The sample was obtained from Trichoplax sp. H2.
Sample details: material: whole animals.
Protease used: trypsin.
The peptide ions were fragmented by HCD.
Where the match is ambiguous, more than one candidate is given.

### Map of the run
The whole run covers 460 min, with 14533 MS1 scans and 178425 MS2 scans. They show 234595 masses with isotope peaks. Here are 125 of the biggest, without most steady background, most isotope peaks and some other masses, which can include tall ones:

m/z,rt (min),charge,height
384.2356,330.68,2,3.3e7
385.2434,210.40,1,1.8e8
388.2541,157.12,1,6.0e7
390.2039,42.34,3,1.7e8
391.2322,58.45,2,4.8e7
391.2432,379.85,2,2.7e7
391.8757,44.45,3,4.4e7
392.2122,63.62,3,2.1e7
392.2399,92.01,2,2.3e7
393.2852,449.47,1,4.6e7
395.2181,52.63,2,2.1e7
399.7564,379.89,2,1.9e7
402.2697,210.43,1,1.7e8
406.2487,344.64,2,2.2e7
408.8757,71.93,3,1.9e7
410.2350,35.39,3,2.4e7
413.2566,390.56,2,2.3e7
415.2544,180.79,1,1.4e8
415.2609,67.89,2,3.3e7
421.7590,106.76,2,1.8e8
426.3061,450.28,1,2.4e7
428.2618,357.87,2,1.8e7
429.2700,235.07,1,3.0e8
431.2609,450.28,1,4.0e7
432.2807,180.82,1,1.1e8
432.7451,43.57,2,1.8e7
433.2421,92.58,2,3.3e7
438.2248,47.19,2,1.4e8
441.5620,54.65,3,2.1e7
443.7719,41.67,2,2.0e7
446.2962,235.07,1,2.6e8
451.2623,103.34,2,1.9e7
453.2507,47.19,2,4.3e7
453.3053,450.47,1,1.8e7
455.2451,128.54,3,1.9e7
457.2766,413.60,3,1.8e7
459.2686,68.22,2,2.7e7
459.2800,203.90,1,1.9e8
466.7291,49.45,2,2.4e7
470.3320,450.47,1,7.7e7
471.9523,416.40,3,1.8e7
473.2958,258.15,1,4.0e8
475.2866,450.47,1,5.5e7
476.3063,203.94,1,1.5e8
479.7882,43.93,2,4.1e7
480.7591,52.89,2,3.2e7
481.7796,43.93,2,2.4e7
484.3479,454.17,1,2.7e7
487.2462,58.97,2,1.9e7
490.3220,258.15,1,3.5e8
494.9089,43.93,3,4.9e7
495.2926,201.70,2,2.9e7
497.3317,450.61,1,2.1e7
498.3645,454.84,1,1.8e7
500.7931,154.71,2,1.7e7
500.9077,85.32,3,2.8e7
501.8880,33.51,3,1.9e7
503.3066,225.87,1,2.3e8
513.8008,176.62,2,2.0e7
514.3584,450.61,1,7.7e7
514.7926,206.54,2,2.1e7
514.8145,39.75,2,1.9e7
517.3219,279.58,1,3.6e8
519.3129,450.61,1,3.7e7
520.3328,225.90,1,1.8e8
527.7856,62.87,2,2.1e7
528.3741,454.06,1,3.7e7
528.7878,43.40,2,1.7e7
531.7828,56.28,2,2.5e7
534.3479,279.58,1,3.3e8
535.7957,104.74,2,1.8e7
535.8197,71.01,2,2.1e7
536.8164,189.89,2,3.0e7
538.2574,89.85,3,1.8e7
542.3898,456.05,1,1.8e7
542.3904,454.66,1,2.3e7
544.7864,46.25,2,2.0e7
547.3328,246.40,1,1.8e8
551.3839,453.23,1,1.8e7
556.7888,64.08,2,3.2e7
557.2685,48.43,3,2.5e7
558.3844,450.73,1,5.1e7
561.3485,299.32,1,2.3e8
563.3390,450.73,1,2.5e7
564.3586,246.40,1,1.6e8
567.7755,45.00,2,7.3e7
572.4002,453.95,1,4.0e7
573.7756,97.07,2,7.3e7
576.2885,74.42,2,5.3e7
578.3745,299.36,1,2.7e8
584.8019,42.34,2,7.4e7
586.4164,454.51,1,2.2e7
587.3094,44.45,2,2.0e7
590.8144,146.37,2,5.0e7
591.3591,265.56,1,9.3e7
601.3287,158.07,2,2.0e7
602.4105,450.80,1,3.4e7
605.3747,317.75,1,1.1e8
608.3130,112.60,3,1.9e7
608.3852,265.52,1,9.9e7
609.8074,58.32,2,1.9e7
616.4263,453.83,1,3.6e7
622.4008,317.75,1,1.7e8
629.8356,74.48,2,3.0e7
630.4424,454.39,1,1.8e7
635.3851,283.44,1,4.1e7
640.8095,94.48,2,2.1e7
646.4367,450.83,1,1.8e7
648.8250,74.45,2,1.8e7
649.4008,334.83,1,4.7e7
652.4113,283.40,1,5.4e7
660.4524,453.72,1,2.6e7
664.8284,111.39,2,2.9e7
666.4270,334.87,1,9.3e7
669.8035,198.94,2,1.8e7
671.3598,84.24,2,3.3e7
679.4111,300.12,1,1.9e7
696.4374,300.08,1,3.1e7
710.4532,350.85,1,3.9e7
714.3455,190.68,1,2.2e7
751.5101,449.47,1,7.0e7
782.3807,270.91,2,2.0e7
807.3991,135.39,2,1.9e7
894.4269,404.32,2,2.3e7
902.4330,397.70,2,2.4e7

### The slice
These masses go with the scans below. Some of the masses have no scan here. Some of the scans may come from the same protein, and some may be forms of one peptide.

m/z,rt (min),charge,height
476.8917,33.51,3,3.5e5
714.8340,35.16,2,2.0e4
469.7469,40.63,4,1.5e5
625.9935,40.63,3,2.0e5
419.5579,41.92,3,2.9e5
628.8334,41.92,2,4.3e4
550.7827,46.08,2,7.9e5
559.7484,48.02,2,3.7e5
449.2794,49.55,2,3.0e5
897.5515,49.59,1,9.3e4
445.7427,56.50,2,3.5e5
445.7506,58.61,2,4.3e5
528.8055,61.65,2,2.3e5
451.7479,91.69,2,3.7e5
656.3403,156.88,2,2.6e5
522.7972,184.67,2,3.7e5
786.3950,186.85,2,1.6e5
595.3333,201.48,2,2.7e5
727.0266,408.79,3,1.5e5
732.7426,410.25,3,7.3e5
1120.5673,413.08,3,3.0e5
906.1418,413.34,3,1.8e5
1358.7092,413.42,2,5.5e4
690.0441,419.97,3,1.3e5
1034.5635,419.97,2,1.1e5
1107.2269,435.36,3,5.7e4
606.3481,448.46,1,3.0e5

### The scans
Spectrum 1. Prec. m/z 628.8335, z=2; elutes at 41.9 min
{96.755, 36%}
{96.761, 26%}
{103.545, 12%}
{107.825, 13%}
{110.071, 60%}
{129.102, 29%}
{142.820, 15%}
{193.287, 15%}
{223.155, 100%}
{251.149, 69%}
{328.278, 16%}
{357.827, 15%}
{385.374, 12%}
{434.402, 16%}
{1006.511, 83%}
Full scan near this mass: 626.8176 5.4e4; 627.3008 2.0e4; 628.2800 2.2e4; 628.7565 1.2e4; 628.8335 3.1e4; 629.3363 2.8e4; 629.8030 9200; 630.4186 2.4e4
Annotated peaks:
  1006.511 y9
  251.149 b2 +HI
  223.155 a2
  110.071 immonium H
Suggested sequence: HISESTDIAKR
How sure: uncertain

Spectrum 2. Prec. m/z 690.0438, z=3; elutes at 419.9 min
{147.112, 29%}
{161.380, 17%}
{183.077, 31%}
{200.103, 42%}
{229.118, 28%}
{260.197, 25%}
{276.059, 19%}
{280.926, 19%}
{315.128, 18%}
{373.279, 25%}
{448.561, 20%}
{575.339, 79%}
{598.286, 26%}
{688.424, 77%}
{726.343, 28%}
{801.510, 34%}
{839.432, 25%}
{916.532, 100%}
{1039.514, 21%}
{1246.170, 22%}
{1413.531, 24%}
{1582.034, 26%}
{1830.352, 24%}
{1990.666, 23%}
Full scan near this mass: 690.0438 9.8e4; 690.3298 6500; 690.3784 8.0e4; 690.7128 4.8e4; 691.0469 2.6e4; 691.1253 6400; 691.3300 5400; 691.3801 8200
Annotated peaks:
  147.112 y1 +K
  260.197 y2 +L
  373.279 y3 +I
  575.339 y5 +SD
  688.424 y6 +L
  801.510 y7 +I
  916.532 y8 +D
  200.103 b2 +AQ
  315.128 b3 +D
  598.286 b6 +PSV
  726.343 b7 +Q
  839.432 b8 +L
  1039.514 b10 +EA
  183.077 b2-NH3
  229.118 int(LD)
Suggested sequence: AQDPSVQLEALDILSDILK
How sure: secure

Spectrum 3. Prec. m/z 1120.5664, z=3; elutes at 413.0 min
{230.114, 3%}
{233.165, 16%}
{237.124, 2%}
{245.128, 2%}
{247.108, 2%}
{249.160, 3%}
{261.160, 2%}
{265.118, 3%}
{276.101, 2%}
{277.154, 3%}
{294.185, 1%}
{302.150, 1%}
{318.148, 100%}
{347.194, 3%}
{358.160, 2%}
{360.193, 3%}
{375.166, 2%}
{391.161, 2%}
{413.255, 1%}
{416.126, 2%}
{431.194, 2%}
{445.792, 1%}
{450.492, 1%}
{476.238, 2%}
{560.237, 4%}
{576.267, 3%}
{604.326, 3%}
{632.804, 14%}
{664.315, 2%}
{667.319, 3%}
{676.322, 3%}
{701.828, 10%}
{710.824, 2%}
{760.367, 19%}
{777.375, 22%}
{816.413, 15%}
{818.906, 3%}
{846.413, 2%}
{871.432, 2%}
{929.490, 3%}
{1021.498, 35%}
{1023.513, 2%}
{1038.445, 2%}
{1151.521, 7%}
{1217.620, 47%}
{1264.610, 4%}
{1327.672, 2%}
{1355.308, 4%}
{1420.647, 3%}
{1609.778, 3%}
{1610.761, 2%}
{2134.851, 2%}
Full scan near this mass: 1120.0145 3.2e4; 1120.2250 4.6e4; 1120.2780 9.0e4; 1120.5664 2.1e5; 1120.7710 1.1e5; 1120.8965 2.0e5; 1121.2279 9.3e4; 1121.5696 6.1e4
Annotated peaks:
  347.194 y3 +EAK
  476.238 y4 +E
  777.375 y7 +PGF
  1021.498 y9 +PF
  1217.620 y11 +PV
  1609.778 y14 +YTQ
  265.118 b2 +YT
  1038.445 b10
  1151.521 b11 +L
  1264.610 b12 +L
  1327.672 y12-H2O
  247.108 b2-H2O
  391.161 b4-H2O
  1420.647 b14-H2O
  237.124 a2
  302.150 int(FPG)
  358.160 int(IDE)
  431.194 int(PGFE)
  560.237 int(PGFEE)
Suggested sequence: YTGSTGNIDELLSSVVIYTQPVPFPGFEEAK at M+1
How sure: probable

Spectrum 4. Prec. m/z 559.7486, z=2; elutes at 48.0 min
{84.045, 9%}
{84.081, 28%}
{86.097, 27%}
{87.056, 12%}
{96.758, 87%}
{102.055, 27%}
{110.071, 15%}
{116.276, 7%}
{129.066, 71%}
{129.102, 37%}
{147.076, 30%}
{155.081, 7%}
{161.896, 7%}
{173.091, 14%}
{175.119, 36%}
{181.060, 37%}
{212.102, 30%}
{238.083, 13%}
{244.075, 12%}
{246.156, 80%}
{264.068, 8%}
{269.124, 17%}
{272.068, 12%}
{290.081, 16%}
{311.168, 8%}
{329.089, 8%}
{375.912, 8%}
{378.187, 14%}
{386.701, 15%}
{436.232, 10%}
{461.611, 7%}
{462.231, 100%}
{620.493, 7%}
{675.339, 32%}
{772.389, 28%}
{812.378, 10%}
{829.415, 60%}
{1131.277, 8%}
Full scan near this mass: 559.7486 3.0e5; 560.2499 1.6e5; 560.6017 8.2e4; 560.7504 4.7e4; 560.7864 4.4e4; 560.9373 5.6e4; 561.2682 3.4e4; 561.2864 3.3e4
Annotated peaks:
  175.119 y1 +R
  246.156 y2 +A
  462.231 y4 +SE
  675.339 y6 +NV
  772.389 y7 +P
  386.701 y7 2+
  829.415 y8 +G
  290.081 b2 +EC[+57.0215]
  378.187 y7-NH3 2+
  272.068 b2-H2O
  329.089 b3-H2O
  102.055 a1
  155.081 int(GP)
  212.102 int(PN)
  269.124 int(GPN)
  311.168 int(PNV)
  84.045 immonium E-H2O
  87.056 immonium N
Suggested sequence: EC[+57.0215]GPNVSEAR
How sure: secure

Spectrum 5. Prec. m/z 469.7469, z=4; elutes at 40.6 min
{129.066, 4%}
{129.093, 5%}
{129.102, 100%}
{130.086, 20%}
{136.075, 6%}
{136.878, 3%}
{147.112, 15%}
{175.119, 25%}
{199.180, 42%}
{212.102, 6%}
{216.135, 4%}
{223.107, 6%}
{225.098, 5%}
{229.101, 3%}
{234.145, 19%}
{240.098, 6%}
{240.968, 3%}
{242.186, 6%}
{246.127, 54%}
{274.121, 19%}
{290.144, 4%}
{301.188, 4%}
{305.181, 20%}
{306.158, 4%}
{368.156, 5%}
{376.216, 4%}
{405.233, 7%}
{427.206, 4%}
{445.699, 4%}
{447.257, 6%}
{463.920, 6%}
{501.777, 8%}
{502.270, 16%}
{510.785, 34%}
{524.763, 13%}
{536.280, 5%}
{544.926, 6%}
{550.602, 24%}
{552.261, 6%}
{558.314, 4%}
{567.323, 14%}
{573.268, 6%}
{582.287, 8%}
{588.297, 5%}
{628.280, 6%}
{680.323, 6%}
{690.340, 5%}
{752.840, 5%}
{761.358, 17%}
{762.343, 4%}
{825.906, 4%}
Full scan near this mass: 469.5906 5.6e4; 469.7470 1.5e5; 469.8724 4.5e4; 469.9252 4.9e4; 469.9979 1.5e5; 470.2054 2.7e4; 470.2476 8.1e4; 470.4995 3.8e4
Annotated peaks:
  147.112 y1 +K
  234.145 y2 +S
  305.181 y3 +A
  376.216 y4 +A
  447.257 y5 +A
  690.340 y7 +EN
  524.763 y10 2+ +TEK
  761.358 y14 2+
  550.602 y15 3+ +K
  588.297 y16 3+ +I
  129.102 y1-H2O
  130.086 y1-NH3
  216.135 y2-H2O
  573.268 y11-H2O 2+
  752.840 y14-NH3 2+
  199.180 a2
Suggested sequence: LIKTEQDTEKENAAASK
How sure: secure

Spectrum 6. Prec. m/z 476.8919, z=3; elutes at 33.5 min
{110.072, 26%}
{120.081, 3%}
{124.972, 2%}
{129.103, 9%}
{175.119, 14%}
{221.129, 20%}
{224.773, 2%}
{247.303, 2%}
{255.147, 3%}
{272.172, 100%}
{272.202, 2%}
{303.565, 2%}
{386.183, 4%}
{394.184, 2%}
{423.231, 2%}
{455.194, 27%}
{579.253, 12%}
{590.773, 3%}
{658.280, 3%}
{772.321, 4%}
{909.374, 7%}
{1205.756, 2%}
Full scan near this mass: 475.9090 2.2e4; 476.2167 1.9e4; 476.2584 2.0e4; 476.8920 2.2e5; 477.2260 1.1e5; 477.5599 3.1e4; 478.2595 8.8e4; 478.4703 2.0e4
Annotated peaks:
  175.119 y1 +R
  272.172 y2 +P
  590.773 y9 2+
  394.184 y9 3+
  386.183 b3 +TFH
  579.253 b9 2+
  255.147 y2-NH3
  221.129 a2
  110.072 immonium H
  120.081 immonium F
Suggested sequence: TFHNEEQRDPR
How sure: probable

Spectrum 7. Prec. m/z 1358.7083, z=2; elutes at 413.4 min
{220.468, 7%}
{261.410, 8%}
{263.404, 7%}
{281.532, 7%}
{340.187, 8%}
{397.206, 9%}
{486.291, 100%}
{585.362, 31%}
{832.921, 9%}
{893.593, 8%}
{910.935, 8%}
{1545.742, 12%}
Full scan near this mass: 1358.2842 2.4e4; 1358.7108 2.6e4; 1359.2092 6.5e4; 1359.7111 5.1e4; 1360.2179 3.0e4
Annotated peaks:
  486.291 y4
  585.362 y5 +V
  1545.742 b13
  340.187 int(PLE)
  397.206 int(PEGL)
Suggested sequence: GLITPEGLQYYFYSADSLIVPLEK
How sure: uncertain

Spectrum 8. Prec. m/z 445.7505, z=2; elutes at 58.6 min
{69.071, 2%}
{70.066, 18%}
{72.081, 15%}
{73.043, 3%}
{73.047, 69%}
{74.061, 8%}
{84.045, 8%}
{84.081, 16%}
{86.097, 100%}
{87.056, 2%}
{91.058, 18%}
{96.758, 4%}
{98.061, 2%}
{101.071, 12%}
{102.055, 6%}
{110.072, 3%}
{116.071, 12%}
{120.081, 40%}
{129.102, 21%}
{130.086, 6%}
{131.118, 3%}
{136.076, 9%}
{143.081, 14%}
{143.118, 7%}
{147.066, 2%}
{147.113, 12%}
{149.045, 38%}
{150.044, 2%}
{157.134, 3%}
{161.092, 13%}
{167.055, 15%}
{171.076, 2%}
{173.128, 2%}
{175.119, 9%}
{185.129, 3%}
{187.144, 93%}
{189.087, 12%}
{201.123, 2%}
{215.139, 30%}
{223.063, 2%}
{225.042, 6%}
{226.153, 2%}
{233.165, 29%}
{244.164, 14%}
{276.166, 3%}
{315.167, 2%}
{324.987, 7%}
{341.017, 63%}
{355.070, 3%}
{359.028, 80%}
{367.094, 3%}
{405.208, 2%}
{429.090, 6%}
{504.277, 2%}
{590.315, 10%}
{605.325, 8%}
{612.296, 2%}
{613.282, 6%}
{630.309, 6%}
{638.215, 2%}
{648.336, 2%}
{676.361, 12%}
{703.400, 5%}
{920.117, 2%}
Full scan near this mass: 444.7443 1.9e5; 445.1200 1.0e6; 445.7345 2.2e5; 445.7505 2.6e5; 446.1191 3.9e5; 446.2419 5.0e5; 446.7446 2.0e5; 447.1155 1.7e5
Annotated peaks:
  175.119 y1 +R
  276.166 y2 +T
  405.208 y3 +E
  504.277 y4 +V
  605.325 y5 +T
  676.361 y6 +A
  215.139 b2 +TL
  74.061 a1
  187.144 a2
  72.081 immonium V
  84.045 immonium E-H2O
  86.097 immonium L/I
  102.055 immonium E
Suggested sequence: TLATVETR
How sure: secure

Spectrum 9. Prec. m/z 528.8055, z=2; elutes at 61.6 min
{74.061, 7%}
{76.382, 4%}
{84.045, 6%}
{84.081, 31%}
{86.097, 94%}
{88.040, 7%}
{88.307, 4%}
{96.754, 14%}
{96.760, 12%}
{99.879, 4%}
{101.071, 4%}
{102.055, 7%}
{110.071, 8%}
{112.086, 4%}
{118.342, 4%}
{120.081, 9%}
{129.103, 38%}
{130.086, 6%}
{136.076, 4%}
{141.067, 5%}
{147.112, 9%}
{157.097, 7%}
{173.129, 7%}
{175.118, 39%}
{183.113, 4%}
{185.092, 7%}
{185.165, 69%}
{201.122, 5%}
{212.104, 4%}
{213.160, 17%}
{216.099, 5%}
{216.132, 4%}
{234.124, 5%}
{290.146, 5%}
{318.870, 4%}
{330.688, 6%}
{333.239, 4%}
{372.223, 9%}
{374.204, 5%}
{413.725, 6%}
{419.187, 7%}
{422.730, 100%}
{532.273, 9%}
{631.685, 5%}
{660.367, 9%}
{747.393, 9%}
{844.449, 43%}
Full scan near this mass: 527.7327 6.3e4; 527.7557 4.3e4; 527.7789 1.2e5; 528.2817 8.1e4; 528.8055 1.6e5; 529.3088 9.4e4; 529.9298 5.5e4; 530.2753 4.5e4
Annotated peaks:
  175.118 y1 +R
  290.146 y2 +D
  419.187 y3 +E
  532.273 y4 +L
  660.367 y5 +K
  330.688 y5 2+
  747.393 y6 +S
  374.204 y6 2+
  844.449 y7 +P
  422.730 y7 2+
  213.160 b2 +LV
  413.725 y7-H2O 2+
  185.165 a2
  157.097 int(PS-CO)
  185.092 int(PS)
  216.132 int(SK)
  84.045 immonium E-H2O
  84.081 immonium K-NH3
  86.097 immonium L/I
  88.040 immonium D
  102.055 immonium E
  112.086 immonium R-NH3
Suggested sequence: LVPSKLEDR
How sure: secure

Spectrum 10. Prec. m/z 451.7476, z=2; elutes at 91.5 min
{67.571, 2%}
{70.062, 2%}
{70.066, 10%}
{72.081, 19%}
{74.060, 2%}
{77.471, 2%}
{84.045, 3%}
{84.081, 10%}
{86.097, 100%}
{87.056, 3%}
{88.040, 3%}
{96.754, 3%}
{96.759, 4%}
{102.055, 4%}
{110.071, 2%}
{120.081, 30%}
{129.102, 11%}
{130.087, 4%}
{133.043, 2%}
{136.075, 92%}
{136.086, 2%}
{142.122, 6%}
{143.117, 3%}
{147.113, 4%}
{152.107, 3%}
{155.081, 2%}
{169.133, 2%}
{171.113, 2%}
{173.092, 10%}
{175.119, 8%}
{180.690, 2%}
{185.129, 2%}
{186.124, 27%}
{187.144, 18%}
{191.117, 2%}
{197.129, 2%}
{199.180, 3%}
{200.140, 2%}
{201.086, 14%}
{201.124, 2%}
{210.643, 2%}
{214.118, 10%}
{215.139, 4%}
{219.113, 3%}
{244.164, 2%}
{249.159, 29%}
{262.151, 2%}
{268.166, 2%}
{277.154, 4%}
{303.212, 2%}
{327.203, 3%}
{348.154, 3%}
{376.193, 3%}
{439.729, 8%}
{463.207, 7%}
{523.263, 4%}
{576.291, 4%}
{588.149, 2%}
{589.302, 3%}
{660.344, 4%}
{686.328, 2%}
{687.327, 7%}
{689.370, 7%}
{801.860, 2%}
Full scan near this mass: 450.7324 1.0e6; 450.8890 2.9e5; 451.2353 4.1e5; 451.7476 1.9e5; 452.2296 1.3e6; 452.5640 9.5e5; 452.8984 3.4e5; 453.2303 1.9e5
Annotated peaks:
  175.119 y1 +R
  463.207 y4 +AGC[+57.0215]
  576.291 y5 +L
  689.370 y6 +L
  214.118 b2 +NV
  327.203 b3 +L
  87.056 a1
  186.124 a2
  72.081 immonium V
  86.097 immonium L/I
  133.043 immonium C(cam)
Suggested sequence: NVLLAGC[+57.0215]R
How sure: probable

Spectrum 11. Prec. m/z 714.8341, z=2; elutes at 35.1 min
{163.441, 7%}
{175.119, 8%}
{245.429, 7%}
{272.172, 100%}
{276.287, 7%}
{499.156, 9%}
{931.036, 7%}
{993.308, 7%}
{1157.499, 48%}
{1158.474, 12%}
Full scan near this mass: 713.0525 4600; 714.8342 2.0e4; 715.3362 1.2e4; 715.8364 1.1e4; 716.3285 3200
Annotated peaks:
  175.119 y1 +R
  272.172 y2 +P
  1157.499 b9
Suggested sequence: TFHNEEQRDPR
How sure: uncertain

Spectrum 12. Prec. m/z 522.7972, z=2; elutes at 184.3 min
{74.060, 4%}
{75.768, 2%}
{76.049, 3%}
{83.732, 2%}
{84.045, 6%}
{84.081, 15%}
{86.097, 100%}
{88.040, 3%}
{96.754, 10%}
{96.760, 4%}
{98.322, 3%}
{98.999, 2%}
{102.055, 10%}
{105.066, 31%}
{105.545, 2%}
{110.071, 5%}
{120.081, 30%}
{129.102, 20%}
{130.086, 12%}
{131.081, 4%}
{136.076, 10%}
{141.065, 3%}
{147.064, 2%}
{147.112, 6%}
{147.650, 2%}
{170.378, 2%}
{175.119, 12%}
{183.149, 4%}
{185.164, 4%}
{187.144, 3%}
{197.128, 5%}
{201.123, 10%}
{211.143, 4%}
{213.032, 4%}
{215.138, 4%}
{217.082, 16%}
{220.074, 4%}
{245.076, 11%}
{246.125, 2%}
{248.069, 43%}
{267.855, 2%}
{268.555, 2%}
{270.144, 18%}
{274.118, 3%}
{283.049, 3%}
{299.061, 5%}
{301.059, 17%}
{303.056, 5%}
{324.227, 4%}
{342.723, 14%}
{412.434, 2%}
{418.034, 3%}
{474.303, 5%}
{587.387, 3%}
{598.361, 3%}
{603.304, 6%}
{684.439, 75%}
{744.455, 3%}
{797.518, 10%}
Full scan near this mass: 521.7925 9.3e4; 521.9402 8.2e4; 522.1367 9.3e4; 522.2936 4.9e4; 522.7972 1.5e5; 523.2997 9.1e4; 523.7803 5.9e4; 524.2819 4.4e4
Annotated peaks:
  175.119 y1 +R
  474.303 y4 +LVS
  587.387 y5 +I
  684.439 y6 +P
  342.723 y6 2+
  797.518 y7 +L
  248.069 b2 +SC[+57.0215]
  220.074 a2
  183.149 int(LP-CO)
  211.143 int(LP)
  324.227 int(LPI)
  86.097 immonium L/I
Suggested sequence: SC[+57.0215]LPILVSR
How sure: secure

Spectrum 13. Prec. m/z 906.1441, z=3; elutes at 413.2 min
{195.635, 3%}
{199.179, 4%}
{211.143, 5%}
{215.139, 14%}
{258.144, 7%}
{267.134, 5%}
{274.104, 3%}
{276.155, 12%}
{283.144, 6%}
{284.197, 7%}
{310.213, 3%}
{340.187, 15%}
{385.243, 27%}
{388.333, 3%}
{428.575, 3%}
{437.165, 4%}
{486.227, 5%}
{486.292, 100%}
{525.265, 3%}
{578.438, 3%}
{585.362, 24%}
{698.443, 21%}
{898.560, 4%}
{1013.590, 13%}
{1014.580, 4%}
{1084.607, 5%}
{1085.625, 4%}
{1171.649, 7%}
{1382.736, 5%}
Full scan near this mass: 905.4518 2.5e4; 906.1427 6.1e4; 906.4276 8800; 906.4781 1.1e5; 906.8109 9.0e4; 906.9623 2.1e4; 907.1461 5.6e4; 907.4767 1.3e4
Annotated peaks:
  276.155 y2 +EK
  486.292 y4 +PL
  585.362 y5 +V
  698.443 y6 +I
  898.560 y8 +SL
  1013.590 y9 +D
  1171.649 y11 +SA
  284.197 b3 +GLI
  385.243 b4 +T
  258.144 y2-H2O
  211.143 int(PL)
  215.139 int(IT)
  274.104 int(SAD)
  310.213 int(IVP)
  340.187 int(PLE)
  437.165 int(YSAD)
  525.265 int(PEGLQ)
Suggested sequence: GLITPEGLQYYFYSADSLIVPLEK
How sure: probable

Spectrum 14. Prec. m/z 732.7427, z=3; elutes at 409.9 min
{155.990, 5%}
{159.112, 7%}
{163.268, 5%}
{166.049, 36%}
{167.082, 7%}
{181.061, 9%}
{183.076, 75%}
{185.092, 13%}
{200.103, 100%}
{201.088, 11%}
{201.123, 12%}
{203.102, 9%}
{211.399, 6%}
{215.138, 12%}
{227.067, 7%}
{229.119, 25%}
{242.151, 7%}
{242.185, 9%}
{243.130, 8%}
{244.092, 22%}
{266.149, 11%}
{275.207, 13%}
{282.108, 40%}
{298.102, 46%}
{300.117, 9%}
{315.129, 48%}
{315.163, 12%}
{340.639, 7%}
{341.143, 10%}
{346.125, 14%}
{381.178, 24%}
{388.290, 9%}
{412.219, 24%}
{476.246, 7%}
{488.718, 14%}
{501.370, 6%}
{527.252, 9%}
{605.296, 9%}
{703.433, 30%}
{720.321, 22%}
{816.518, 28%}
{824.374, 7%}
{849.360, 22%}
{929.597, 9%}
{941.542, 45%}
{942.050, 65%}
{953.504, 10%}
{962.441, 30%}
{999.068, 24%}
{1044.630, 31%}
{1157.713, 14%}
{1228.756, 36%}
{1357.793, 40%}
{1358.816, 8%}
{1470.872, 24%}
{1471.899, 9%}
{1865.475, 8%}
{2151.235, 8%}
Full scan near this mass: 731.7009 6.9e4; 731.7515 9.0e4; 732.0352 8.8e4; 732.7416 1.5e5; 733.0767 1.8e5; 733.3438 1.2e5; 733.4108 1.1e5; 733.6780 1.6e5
Compared with scan 2, this peptide measures about 128.10 Da heavier. Shared peaks include that scan's b2 and b3. Moved by the same mass: that scan's y1 to 275.207 (y2 here), y2 to 388.290 (y3 here), y3 to 501.370 (y4 here), y5 to 703.433 (y6 here), y6 to 816.518 (y7 here).
Annotated peaks:
  275.207 y2 +KK
  388.290 y3 +L
  501.370 y4 +I
  703.433 y6 +SD
  816.518 y7 +L
  929.597 y8 +I
  1044.630 y9 +D
  1157.713 y10 +L
  1228.756 y11 +A
  1357.793 y12 +E
  1470.872 y13 +L
  941.542 y17 2+
  999.068 y18 2+ +D
  200.103 b2 +AQ
  315.129 b3 +D
  183.076 b2-NH3
  298.102 b3-NH3
  167.082 int(PS-H2O)
  185.092 int(PS)
  201.088 int(EA)
  201.123 int(LS)
  229.119 int(LD)
  242.151 int(QL)
  242.185 int(LK)
  244.092 int(QD)
  282.108 int(DPS-H2O)
  300.117 int(DPS)
  315.163 int(SVQ)
  341.143 int(QDP)
  412.219 int(PSVQ)
  942.050 y17 2+ isotope
Suggested sequence: AQDPSVQLEALDILSDILKK
How sure: secure

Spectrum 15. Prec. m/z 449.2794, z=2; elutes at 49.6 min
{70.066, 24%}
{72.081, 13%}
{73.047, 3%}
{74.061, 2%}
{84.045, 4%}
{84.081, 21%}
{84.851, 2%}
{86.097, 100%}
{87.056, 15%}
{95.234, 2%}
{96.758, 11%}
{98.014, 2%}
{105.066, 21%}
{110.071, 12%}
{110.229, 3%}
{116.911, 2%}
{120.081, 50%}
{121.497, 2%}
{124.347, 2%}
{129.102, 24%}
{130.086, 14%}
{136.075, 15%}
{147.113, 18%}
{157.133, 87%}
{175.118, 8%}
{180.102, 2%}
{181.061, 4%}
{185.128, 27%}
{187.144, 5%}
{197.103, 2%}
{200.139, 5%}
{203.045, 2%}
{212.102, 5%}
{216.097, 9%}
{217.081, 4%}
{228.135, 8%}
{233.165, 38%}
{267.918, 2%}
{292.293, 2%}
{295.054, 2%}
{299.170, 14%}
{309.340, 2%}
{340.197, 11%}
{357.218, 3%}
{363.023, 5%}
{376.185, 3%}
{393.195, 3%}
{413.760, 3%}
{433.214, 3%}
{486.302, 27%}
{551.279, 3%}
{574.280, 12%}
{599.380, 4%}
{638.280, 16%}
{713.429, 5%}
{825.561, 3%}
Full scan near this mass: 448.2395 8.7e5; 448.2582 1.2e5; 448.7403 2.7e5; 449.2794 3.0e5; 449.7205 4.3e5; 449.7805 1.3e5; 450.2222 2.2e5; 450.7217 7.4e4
Annotated peaks:
  147.113 y1 +K
  486.302 y4 +PNK
  599.380 y5 +L
  713.429 y6 +N
  357.218 y6 2+
  413.760 y7 2+ +L
  185.128 b2 +AL
  299.170 b3 +N
  129.102 y1-H2O
  130.086 y1-NH3
  157.133 a2
  200.139 int(LN-CO)
  212.102 int(PN)
  228.135 int(LN)
  340.197 int(PNK)
  70.066 immonium P
  84.081 immonium K-NH3
  86.097 immonium L/I
  87.056 immonium N
Suggested sequence: ALNLPNKK
How sure: probable

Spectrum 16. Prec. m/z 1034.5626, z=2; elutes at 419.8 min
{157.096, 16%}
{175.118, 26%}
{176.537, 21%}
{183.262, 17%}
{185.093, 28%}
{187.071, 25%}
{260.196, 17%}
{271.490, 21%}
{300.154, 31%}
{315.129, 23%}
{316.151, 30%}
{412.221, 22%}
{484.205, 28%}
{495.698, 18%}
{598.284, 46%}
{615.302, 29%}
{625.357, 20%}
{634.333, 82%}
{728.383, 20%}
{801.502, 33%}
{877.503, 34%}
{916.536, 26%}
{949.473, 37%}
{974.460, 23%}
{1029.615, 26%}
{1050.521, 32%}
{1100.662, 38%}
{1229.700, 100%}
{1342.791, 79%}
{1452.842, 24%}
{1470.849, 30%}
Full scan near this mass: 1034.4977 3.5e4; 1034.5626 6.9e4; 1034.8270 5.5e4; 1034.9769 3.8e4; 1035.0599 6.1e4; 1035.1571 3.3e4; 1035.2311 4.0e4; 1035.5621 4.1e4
Same neutral mass as scan 2, at another charge and at about the same time. Recurring here: scan 2's b3, b6, y2, y7 and y8.
Annotated peaks:
  260.196 y2 +LK
  801.502 y7
  916.536 y8 +D
  1029.615 y9 +L
  1100.662 y10 +A
  1229.700 y11 +E
  1342.791 y12 +L
  1470.849 y13 +Q
  877.503 y16 2+ +PSV
  315.129 b3 +AQD
  598.284 b6 +PSV
  1452.842 y13-H2O
  157.096 int(PS-CO)
  185.093 int(PS)
  300.154 int(ALD)
  316.151 int(LSD)
  412.221 int(PSVQ)
Suggested sequence: AQDPSVQLEALDILSDILK
How sure: secure

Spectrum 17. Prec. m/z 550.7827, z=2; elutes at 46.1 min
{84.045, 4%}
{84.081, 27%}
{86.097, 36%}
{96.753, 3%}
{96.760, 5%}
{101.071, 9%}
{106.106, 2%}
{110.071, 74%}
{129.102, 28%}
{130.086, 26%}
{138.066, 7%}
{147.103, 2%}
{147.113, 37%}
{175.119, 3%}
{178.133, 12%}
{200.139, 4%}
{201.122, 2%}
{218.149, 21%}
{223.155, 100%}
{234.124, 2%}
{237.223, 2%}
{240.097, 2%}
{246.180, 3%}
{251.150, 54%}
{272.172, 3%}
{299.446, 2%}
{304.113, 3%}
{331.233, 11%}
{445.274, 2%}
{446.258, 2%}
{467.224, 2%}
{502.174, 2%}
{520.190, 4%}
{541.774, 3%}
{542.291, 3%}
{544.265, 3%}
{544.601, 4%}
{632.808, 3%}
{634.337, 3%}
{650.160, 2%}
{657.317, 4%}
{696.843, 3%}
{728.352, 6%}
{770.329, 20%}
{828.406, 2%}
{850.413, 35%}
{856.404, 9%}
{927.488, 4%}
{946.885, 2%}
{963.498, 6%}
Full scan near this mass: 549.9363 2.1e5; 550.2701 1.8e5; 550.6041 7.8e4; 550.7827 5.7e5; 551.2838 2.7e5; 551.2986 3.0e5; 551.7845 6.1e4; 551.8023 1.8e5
Annotated peaks:
  147.113 y1 +K
  218.149 y2 +A
  331.233 y3 +I
  446.258 y4 +D
  634.337 y6 +ST
  850.413 y8 +SE
  963.498 y9 +I
  251.150 b2 +HI
  467.224 b4 +SE
  770.329 b7 +STD
  129.102 y1-H2O
  130.086 y1-NH3
  200.139 y2-H2O
  201.122 y2-NH3
  223.155 a2
  541.774 parent-H2O 2+
  304.113 int(SES)
  84.045 immonium E-H2O
  84.081 immonium K-NH3
  86.097 immonium L/I
  110.071 immonium H
Suggested sequence: HISESTDIAK
How sure: secure

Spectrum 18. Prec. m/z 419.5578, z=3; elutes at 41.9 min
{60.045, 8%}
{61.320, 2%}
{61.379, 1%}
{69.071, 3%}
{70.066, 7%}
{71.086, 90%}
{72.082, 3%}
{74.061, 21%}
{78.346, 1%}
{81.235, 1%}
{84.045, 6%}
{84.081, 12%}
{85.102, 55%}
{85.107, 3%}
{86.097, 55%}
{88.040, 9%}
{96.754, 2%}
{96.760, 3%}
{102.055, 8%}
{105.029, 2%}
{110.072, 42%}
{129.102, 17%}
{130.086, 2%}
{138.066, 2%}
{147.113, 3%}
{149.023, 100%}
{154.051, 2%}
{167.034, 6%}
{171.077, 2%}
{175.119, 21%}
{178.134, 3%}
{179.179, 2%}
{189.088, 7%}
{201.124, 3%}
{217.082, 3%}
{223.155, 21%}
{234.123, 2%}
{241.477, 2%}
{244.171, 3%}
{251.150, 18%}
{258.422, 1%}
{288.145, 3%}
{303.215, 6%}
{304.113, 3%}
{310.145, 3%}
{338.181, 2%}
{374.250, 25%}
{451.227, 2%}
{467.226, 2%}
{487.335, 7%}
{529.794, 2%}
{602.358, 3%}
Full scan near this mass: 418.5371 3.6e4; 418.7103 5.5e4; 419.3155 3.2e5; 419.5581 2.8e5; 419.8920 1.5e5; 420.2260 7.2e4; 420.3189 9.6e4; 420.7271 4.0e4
Relative to scan 17, this peptide measures about 156.10 Da heavier. Recurring here: that scan's b2 and b4. Shifted by that mass: scan 17's y1 to 303.215 (y2 here), y2 to 374.250 (y3 here), y3 to 487.335 (y4 here), y4 to 602.358 (y5 here).
Annotated peaks:
  175.119 y1 +R
  303.215 y2 +K
  374.250 y3 +A
  487.335 y4 +I
  244.171 y4 2+
  602.358 y5 +D
  251.150 b2 +HI
  338.181 b3 +S
  467.226 b4 +E
  223.155 a2
  304.113 int(SES)
  60.045 immonium S
  74.061 immonium T
  84.045 immonium E-H2O
  84.081 immonium K-NH3
  86.097 immonium L/I
  88.040 immonium D
  102.055 immonium E
  110.072 immonium H
Suggested sequence: HISESTDIAKR
How sure: secure

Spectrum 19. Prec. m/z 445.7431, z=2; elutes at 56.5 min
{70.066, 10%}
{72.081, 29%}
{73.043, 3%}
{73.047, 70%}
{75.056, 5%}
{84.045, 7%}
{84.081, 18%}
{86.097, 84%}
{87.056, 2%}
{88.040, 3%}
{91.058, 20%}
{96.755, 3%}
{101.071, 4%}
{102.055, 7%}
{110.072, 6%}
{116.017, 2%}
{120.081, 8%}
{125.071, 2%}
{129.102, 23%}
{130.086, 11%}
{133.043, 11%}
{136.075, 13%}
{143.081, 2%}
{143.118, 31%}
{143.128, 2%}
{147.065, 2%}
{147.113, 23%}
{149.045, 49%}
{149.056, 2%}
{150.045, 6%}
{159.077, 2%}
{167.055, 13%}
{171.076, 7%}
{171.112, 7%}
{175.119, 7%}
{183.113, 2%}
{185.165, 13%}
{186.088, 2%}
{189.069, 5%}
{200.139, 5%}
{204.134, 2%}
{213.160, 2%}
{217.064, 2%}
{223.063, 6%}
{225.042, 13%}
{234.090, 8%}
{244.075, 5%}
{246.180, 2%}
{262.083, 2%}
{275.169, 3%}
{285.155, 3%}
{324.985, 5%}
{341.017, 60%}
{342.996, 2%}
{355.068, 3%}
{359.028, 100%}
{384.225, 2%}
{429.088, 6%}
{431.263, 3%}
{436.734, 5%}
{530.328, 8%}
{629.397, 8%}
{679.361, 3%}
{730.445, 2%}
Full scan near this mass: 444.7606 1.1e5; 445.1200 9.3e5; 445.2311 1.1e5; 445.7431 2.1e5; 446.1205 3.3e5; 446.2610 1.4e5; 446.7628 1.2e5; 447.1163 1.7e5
Annotated peaks:
  147.113 y1 +K
  246.180 y2 +V
  431.263 y4 +NA
  530.328 y5 +V
  629.397 y6 +V
  730.445 y7 +T
  262.083 b2 +C[+57.0215]T
  129.102 y1-H2O
  130.086 y1-NH3
  244.075 b2-H2O
  133.043 a1
  234.090 a2
  436.734 parent-H2O 2+
  72.081 immonium V
  84.081 immonium K-NH3
  87.056 immonium N
Suggested sequence: C[+57.0215]TVVNAVK
How sure: probable

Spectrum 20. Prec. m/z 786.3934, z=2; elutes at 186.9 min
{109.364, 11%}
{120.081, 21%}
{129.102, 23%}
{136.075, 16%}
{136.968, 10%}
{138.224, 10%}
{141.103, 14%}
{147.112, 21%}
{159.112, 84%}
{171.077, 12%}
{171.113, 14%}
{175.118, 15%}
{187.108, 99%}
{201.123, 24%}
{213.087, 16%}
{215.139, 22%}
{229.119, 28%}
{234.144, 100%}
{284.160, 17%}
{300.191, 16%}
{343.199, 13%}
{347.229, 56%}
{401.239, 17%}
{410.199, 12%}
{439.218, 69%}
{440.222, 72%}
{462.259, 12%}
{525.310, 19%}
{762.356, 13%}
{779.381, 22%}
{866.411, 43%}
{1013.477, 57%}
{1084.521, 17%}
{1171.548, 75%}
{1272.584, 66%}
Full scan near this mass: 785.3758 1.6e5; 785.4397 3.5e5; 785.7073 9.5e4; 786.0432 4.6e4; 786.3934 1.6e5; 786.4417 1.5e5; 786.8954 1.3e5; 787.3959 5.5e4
Annotated peaks:
  147.112 y1 +K
  779.381 y7
  866.411 y8 +S
  1013.477 y9 +F
  1084.521 y10 +A
  1171.548 y11 +S
  1272.584 y12 +T
  187.108 b2 +SV
  300.191 b3 +I
  401.239 b4 +T
  129.102 y1-H2O
  762.356 y7-NH3
  159.112 a2
  215.139 int(IT)
  120.081 immonium F
Suggested sequence: SVITSAFSSSSEEIK
How sure: secure

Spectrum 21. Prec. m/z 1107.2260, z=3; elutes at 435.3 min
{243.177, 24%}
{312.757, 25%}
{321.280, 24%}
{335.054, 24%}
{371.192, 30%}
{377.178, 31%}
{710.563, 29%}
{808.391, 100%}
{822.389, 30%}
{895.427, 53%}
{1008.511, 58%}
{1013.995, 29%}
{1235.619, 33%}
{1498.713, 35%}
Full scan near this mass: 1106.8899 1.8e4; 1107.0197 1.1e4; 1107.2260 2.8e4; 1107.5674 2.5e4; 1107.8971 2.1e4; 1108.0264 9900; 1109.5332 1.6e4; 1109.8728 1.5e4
Annotated peaks:
  377.178 y3 +SDR
  808.391 y7
  895.427 y8 +S
  1008.511 y9 +I
  371.192 int(IAAD)
Suggested sequence: QFDPFAENPVDGIIAADLAVQVISGQFVSDR at M+1
How sure: uncertain

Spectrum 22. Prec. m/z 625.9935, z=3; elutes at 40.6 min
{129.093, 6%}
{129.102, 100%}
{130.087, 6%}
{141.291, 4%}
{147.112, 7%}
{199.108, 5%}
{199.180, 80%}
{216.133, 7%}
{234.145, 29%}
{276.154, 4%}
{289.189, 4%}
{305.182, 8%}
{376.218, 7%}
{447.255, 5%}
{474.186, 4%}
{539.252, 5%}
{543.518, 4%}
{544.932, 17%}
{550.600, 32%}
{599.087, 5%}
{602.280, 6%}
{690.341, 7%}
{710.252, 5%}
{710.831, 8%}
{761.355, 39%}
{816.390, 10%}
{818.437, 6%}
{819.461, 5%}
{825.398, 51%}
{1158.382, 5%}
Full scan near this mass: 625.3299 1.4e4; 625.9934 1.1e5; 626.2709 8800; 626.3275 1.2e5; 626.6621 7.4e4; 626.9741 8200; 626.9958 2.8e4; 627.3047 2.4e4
Same neutral mass as scan 5, in a different charge state and at about the same time. Shared peaks include scan 5's y1, y2, y3, y4, y5, y7, y14 2+ and y15 3+.
Annotated peaks:
  147.112 y1 +K
  234.145 y2 +S
  305.182 y3 +A
  376.218 y4 +A
  447.255 y5 +A
  690.341 y7 +EN
  818.437 y8 +K
  710.831 y13 2+
  761.355 y14 2+ +T
  825.398 y15 2+ +K
  550.600 y15 3+
  129.102 y1-H2O
  130.087 y1-NH3
  216.133 y2-H2O
  816.390 y15-H2O 2+
  199.180 a2
  474.186 int(TEQD)
Suggested sequence: LIKTEQDTEKENAAASK
How sure: secure

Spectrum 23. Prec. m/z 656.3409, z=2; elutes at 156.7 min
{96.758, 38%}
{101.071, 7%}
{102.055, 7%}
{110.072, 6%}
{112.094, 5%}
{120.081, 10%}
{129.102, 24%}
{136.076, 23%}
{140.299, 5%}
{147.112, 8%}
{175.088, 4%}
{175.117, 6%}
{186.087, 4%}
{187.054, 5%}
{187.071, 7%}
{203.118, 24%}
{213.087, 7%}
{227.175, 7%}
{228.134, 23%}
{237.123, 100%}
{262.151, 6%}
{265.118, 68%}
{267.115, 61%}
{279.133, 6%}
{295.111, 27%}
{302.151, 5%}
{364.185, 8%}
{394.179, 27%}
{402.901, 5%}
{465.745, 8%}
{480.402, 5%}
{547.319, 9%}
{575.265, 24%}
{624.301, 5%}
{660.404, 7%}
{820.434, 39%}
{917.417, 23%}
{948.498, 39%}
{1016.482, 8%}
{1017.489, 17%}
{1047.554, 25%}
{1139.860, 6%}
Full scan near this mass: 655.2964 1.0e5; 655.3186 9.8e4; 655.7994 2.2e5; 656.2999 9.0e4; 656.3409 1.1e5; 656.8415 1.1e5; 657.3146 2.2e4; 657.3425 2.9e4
Annotated peaks:
  175.117 y1 +R
  262.151 y2 +S
  547.319 y5 +ATI
  660.404 y6 +I
  820.434 y7 +C[+57.0215]
  948.498 y8 +Q
  1047.554 y9 +V
  265.118 b2 +TY
  364.185 b3 +V
  465.745 y8-H2O 2+
  237.123 a2
  228.134 int(VQ)
  101.071 immonium Q
  136.076 immonium Y
Suggested sequence: TYVQC[+57.0215]IATISR
How sure: secure
Likely co-fragmented peptide: M[+15.9949]FVDLNPDSEK/2 at m/z 655.80, with y1 147.112, b2 295.111, b3 394.179, y5 575.265, y8 917.417, y9 1016.482

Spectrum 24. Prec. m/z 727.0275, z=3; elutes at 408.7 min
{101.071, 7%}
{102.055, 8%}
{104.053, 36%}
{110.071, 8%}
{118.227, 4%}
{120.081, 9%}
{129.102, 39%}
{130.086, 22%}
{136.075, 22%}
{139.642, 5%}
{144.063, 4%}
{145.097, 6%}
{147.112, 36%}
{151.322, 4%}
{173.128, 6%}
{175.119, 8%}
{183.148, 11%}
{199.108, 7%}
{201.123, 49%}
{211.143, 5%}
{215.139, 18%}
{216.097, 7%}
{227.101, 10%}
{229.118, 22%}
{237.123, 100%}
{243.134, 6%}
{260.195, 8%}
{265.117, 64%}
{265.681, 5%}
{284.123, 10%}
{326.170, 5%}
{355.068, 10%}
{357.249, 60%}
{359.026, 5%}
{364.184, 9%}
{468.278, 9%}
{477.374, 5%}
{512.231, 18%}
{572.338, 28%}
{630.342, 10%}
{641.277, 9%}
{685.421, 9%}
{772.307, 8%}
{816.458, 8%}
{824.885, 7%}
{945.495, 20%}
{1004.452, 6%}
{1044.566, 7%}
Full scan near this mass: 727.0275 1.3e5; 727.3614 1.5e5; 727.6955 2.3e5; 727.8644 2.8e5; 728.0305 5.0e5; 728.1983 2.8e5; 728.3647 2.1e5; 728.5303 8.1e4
Annotated peaks:
  147.112 y1 +K
  260.195 y2 +L
  357.249 y3 +P
  572.338 y5 +SQ
  685.421 y6 +L
  816.458 y7 +M
  945.495 y8 +E
  1044.566 y9 +V
  265.117 b2 +TY
  364.184 b3 +V
  1004.452 b9
  129.102 y1-H2O
  130.086 y1-NH3
  468.278 y4-NH3
  237.123 a2
  173.128 int(LS-CO)
  183.148 int(PL-CO)
  199.108 int(PE-CO)
  201.123 int(LS)
  211.143 int(PL)
  216.097 int(SQ)
  227.101 int(PE)
  229.118 int(LD)
  284.123 int(PEG)
  326.170 int(VPE)
  512.231 int(PEGLD)
  641.277 int(PEGLDE)
  101.071 immonium Q
  102.055 immonium E
  104.053 immonium M
  136.075 immonium Y
Suggested sequence: TYVPEGLDEMVEMLSQPLK
How sure: secure

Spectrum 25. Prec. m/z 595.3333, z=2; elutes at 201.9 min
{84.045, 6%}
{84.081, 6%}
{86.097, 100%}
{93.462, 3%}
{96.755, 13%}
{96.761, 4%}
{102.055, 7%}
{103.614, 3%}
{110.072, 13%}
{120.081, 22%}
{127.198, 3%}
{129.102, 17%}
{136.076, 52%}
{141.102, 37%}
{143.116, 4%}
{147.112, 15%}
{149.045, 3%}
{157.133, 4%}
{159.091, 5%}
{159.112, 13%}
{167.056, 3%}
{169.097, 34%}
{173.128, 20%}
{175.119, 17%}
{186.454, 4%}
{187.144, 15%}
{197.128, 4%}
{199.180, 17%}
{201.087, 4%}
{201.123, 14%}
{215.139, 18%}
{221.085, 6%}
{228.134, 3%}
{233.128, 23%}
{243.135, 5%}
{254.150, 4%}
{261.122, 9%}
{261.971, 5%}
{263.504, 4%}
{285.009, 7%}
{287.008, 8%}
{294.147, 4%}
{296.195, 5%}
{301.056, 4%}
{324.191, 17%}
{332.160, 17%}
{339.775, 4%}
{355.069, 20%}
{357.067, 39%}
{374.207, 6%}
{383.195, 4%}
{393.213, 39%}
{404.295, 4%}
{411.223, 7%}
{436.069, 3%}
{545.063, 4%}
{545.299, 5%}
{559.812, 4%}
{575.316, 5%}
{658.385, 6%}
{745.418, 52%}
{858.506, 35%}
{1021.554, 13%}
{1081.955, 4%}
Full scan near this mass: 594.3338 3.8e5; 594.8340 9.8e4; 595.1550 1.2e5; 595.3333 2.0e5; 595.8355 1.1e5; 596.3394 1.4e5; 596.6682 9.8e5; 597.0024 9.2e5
Annotated peaks:
  175.119 y1 +R
  545.299 y4 +EQL
  658.385 y5 +I
  745.418 y6 +S
  858.506 y7 +L
  1021.554 y8 +Y
  559.812 y9 2+ +P
  169.097 b2 +AP
  332.160 b3 +Y
  141.102 a2
  173.128 int(LS-CO)
  201.123 int(LS)
  215.139 int(IE-CO)
  233.128 int(PY-CO)
  243.135 int(IE)
  261.122 int(PY)
  374.207 int(PYL)
  84.045 immonium E-H2O
  86.097 immonium L/I
  102.055 immonium E
  136.076 immonium Y
Suggested sequence: APYLSIEQLR
How sure: secure

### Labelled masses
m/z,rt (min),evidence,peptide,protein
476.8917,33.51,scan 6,TFHNEEQRDPR,"1-phosphatidylinositol 4,5-bisphosphate phosphodiesterase (B3SC97)"
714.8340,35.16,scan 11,TFHNEEQRDPR (uncertain),"1-phosphatidylinositol 4,5-bisphosphate phosphodiesterase (B3SC97), if the peptide is right"
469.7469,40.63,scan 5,LIKTEQDTEKENAAASK,"1-phosphatidylinositol 4,5-bisphosphate phosphodiesterase (B3SC97)"
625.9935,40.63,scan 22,LIKTEQDTEKENAAASK,"1-phosphatidylinositol 4,5-bisphosphate phosphodiesterase (B3SC97)"
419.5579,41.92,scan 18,HISESTDIAKR,"1-phosphatidylinositol 4,5-bisphosphate phosphodiesterase (B3SC97)"
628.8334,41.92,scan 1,HISESTDIAKR (uncertain),"1-phosphatidylinositol 4,5-bisphosphate phosphodiesterase (B3SC97), if the peptide is right"
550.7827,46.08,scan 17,HISESTDIAK,"1-phosphatidylinositol 4,5-bisphosphate phosphodiesterase (B3SC97)"
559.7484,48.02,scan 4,EC[+57.0215]GPNVSEAR,"1-phosphatidylinositol 4,5-bisphosphate phosphodiesterase (B3SC97)"
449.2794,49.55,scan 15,ALNLPNKK,"1-phosphatidylinositol 4,5-bisphosphate phosphodiesterase (B3SC97)"
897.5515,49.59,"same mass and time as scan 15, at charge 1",ALNLPNKK,"1-phosphatidylinositol 4,5-bisphosphate phosphodiesterase (B3SC97)"
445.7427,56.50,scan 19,C[+57.0215]TVVNAVK,TATA-binding protein interacting (TIP20) domain-containing protein (B3SA82)
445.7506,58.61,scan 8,TLATVETR,TATA-binding protein interacting (TIP20) domain-containing protein (B3SA82)
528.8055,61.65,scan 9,LVPSKLEDR,"1-phosphatidylinositol 4,5-bisphosphate phosphodiesterase (B3SC97)"
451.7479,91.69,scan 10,NVLLAGC[+57.0215]R,"1-phosphatidylinositol 4,5-bisphosphate phosphodiesterase (B3SC97)"
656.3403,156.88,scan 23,TYVQC[+57.0215]IATISR,TATA-binding protein interacting (TIP20) domain-containing protein (B3SA82)
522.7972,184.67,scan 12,SC[+57.0215]LPILVSR,TATA-binding protein interacting (TIP20) domain-containing protein (B3SA82)
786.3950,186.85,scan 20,SVITSAFSSSSEEIK,TATA-binding protein interacting (TIP20) domain-containing protein (B3SA82)
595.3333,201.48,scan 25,APYLSIEQLR,"1-phosphatidylinositol 4,5-bisphosphate phosphodiesterase (B3SC97)"
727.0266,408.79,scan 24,TYVPEGLDEMVEMLSQPLK,"1-phosphatidylinositol 4,5-bisphosphate phosphodiesterase (B3SC97)"
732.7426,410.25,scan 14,AQDPSVQLEALDILSDILKK,TATA-binding protein interacting (TIP20) domain-containing protein (B3SA82)
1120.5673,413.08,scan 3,YTGSTGNIDELLSSVVIYTQPVPFPGFEEAK at M+1,"1-phosphatidylinositol 4,5-bisphosphate phosphodiesterase (B3SC97)"
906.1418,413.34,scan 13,GLITPEGLQYYFYSADSLIVPLEK,"1-phosphatidylinositol 4,5-bisphosphate phosphodiesterase (B3SC97)"
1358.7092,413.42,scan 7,GLITPEGLQYYFYSADSLIVPLEK (uncertain),"1-phosphatidylinositol 4,5-bisphosphate phosphodiesterase (B3SC97), if the peptide is right"
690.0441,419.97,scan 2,AQDPSVQLEALDILSDILK,TATA-binding protein interacting (TIP20) domain-containing protein (B3SA82)
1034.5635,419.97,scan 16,AQDPSVQLEALDILSDILK,TATA-binding protein interacting (TIP20) domain-containing protein (B3SA82)
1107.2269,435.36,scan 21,QFDPFAENPVDGIIAADLAVQVISGQFVSDR at M+1 (uncertain),"1-phosphatidylinositol 4,5-bisphosphate phosphodiesterase (B3SC97), if the peptide is right"
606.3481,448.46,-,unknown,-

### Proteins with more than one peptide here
- Scans 2, 8, 12, 14, 16, 19, 20 and 23: 7 peptides of TATA-binding protein interacting (TIP20) domain-containing protein (TRIADDRAFT_51005, B3SA82, Trichoplax adhaerens). These scans cover residues 142-161, 230-240, 403-410, 607-615, 843-857 and 959-966 of its 1207 residues.
- Scans 3, 4, 5, 6, 9, 10, 13, 15, 17, 18, 22, 24 and 25: 12 peptides of 1-phosphatidylinositol 4,5-bisphosphate phosphodiesterase (TRIADDRAFT_61894, B3SC97, Trichoplax adhaerens). These scans cover residues 54-63, 139-147, 154-161, 200-220, 251-274, 315-322, 432-448, 527-557, 795-813 and 1013-1023 of its 1160 residues. Scans 1, 7, 11 and 21 may belong here too.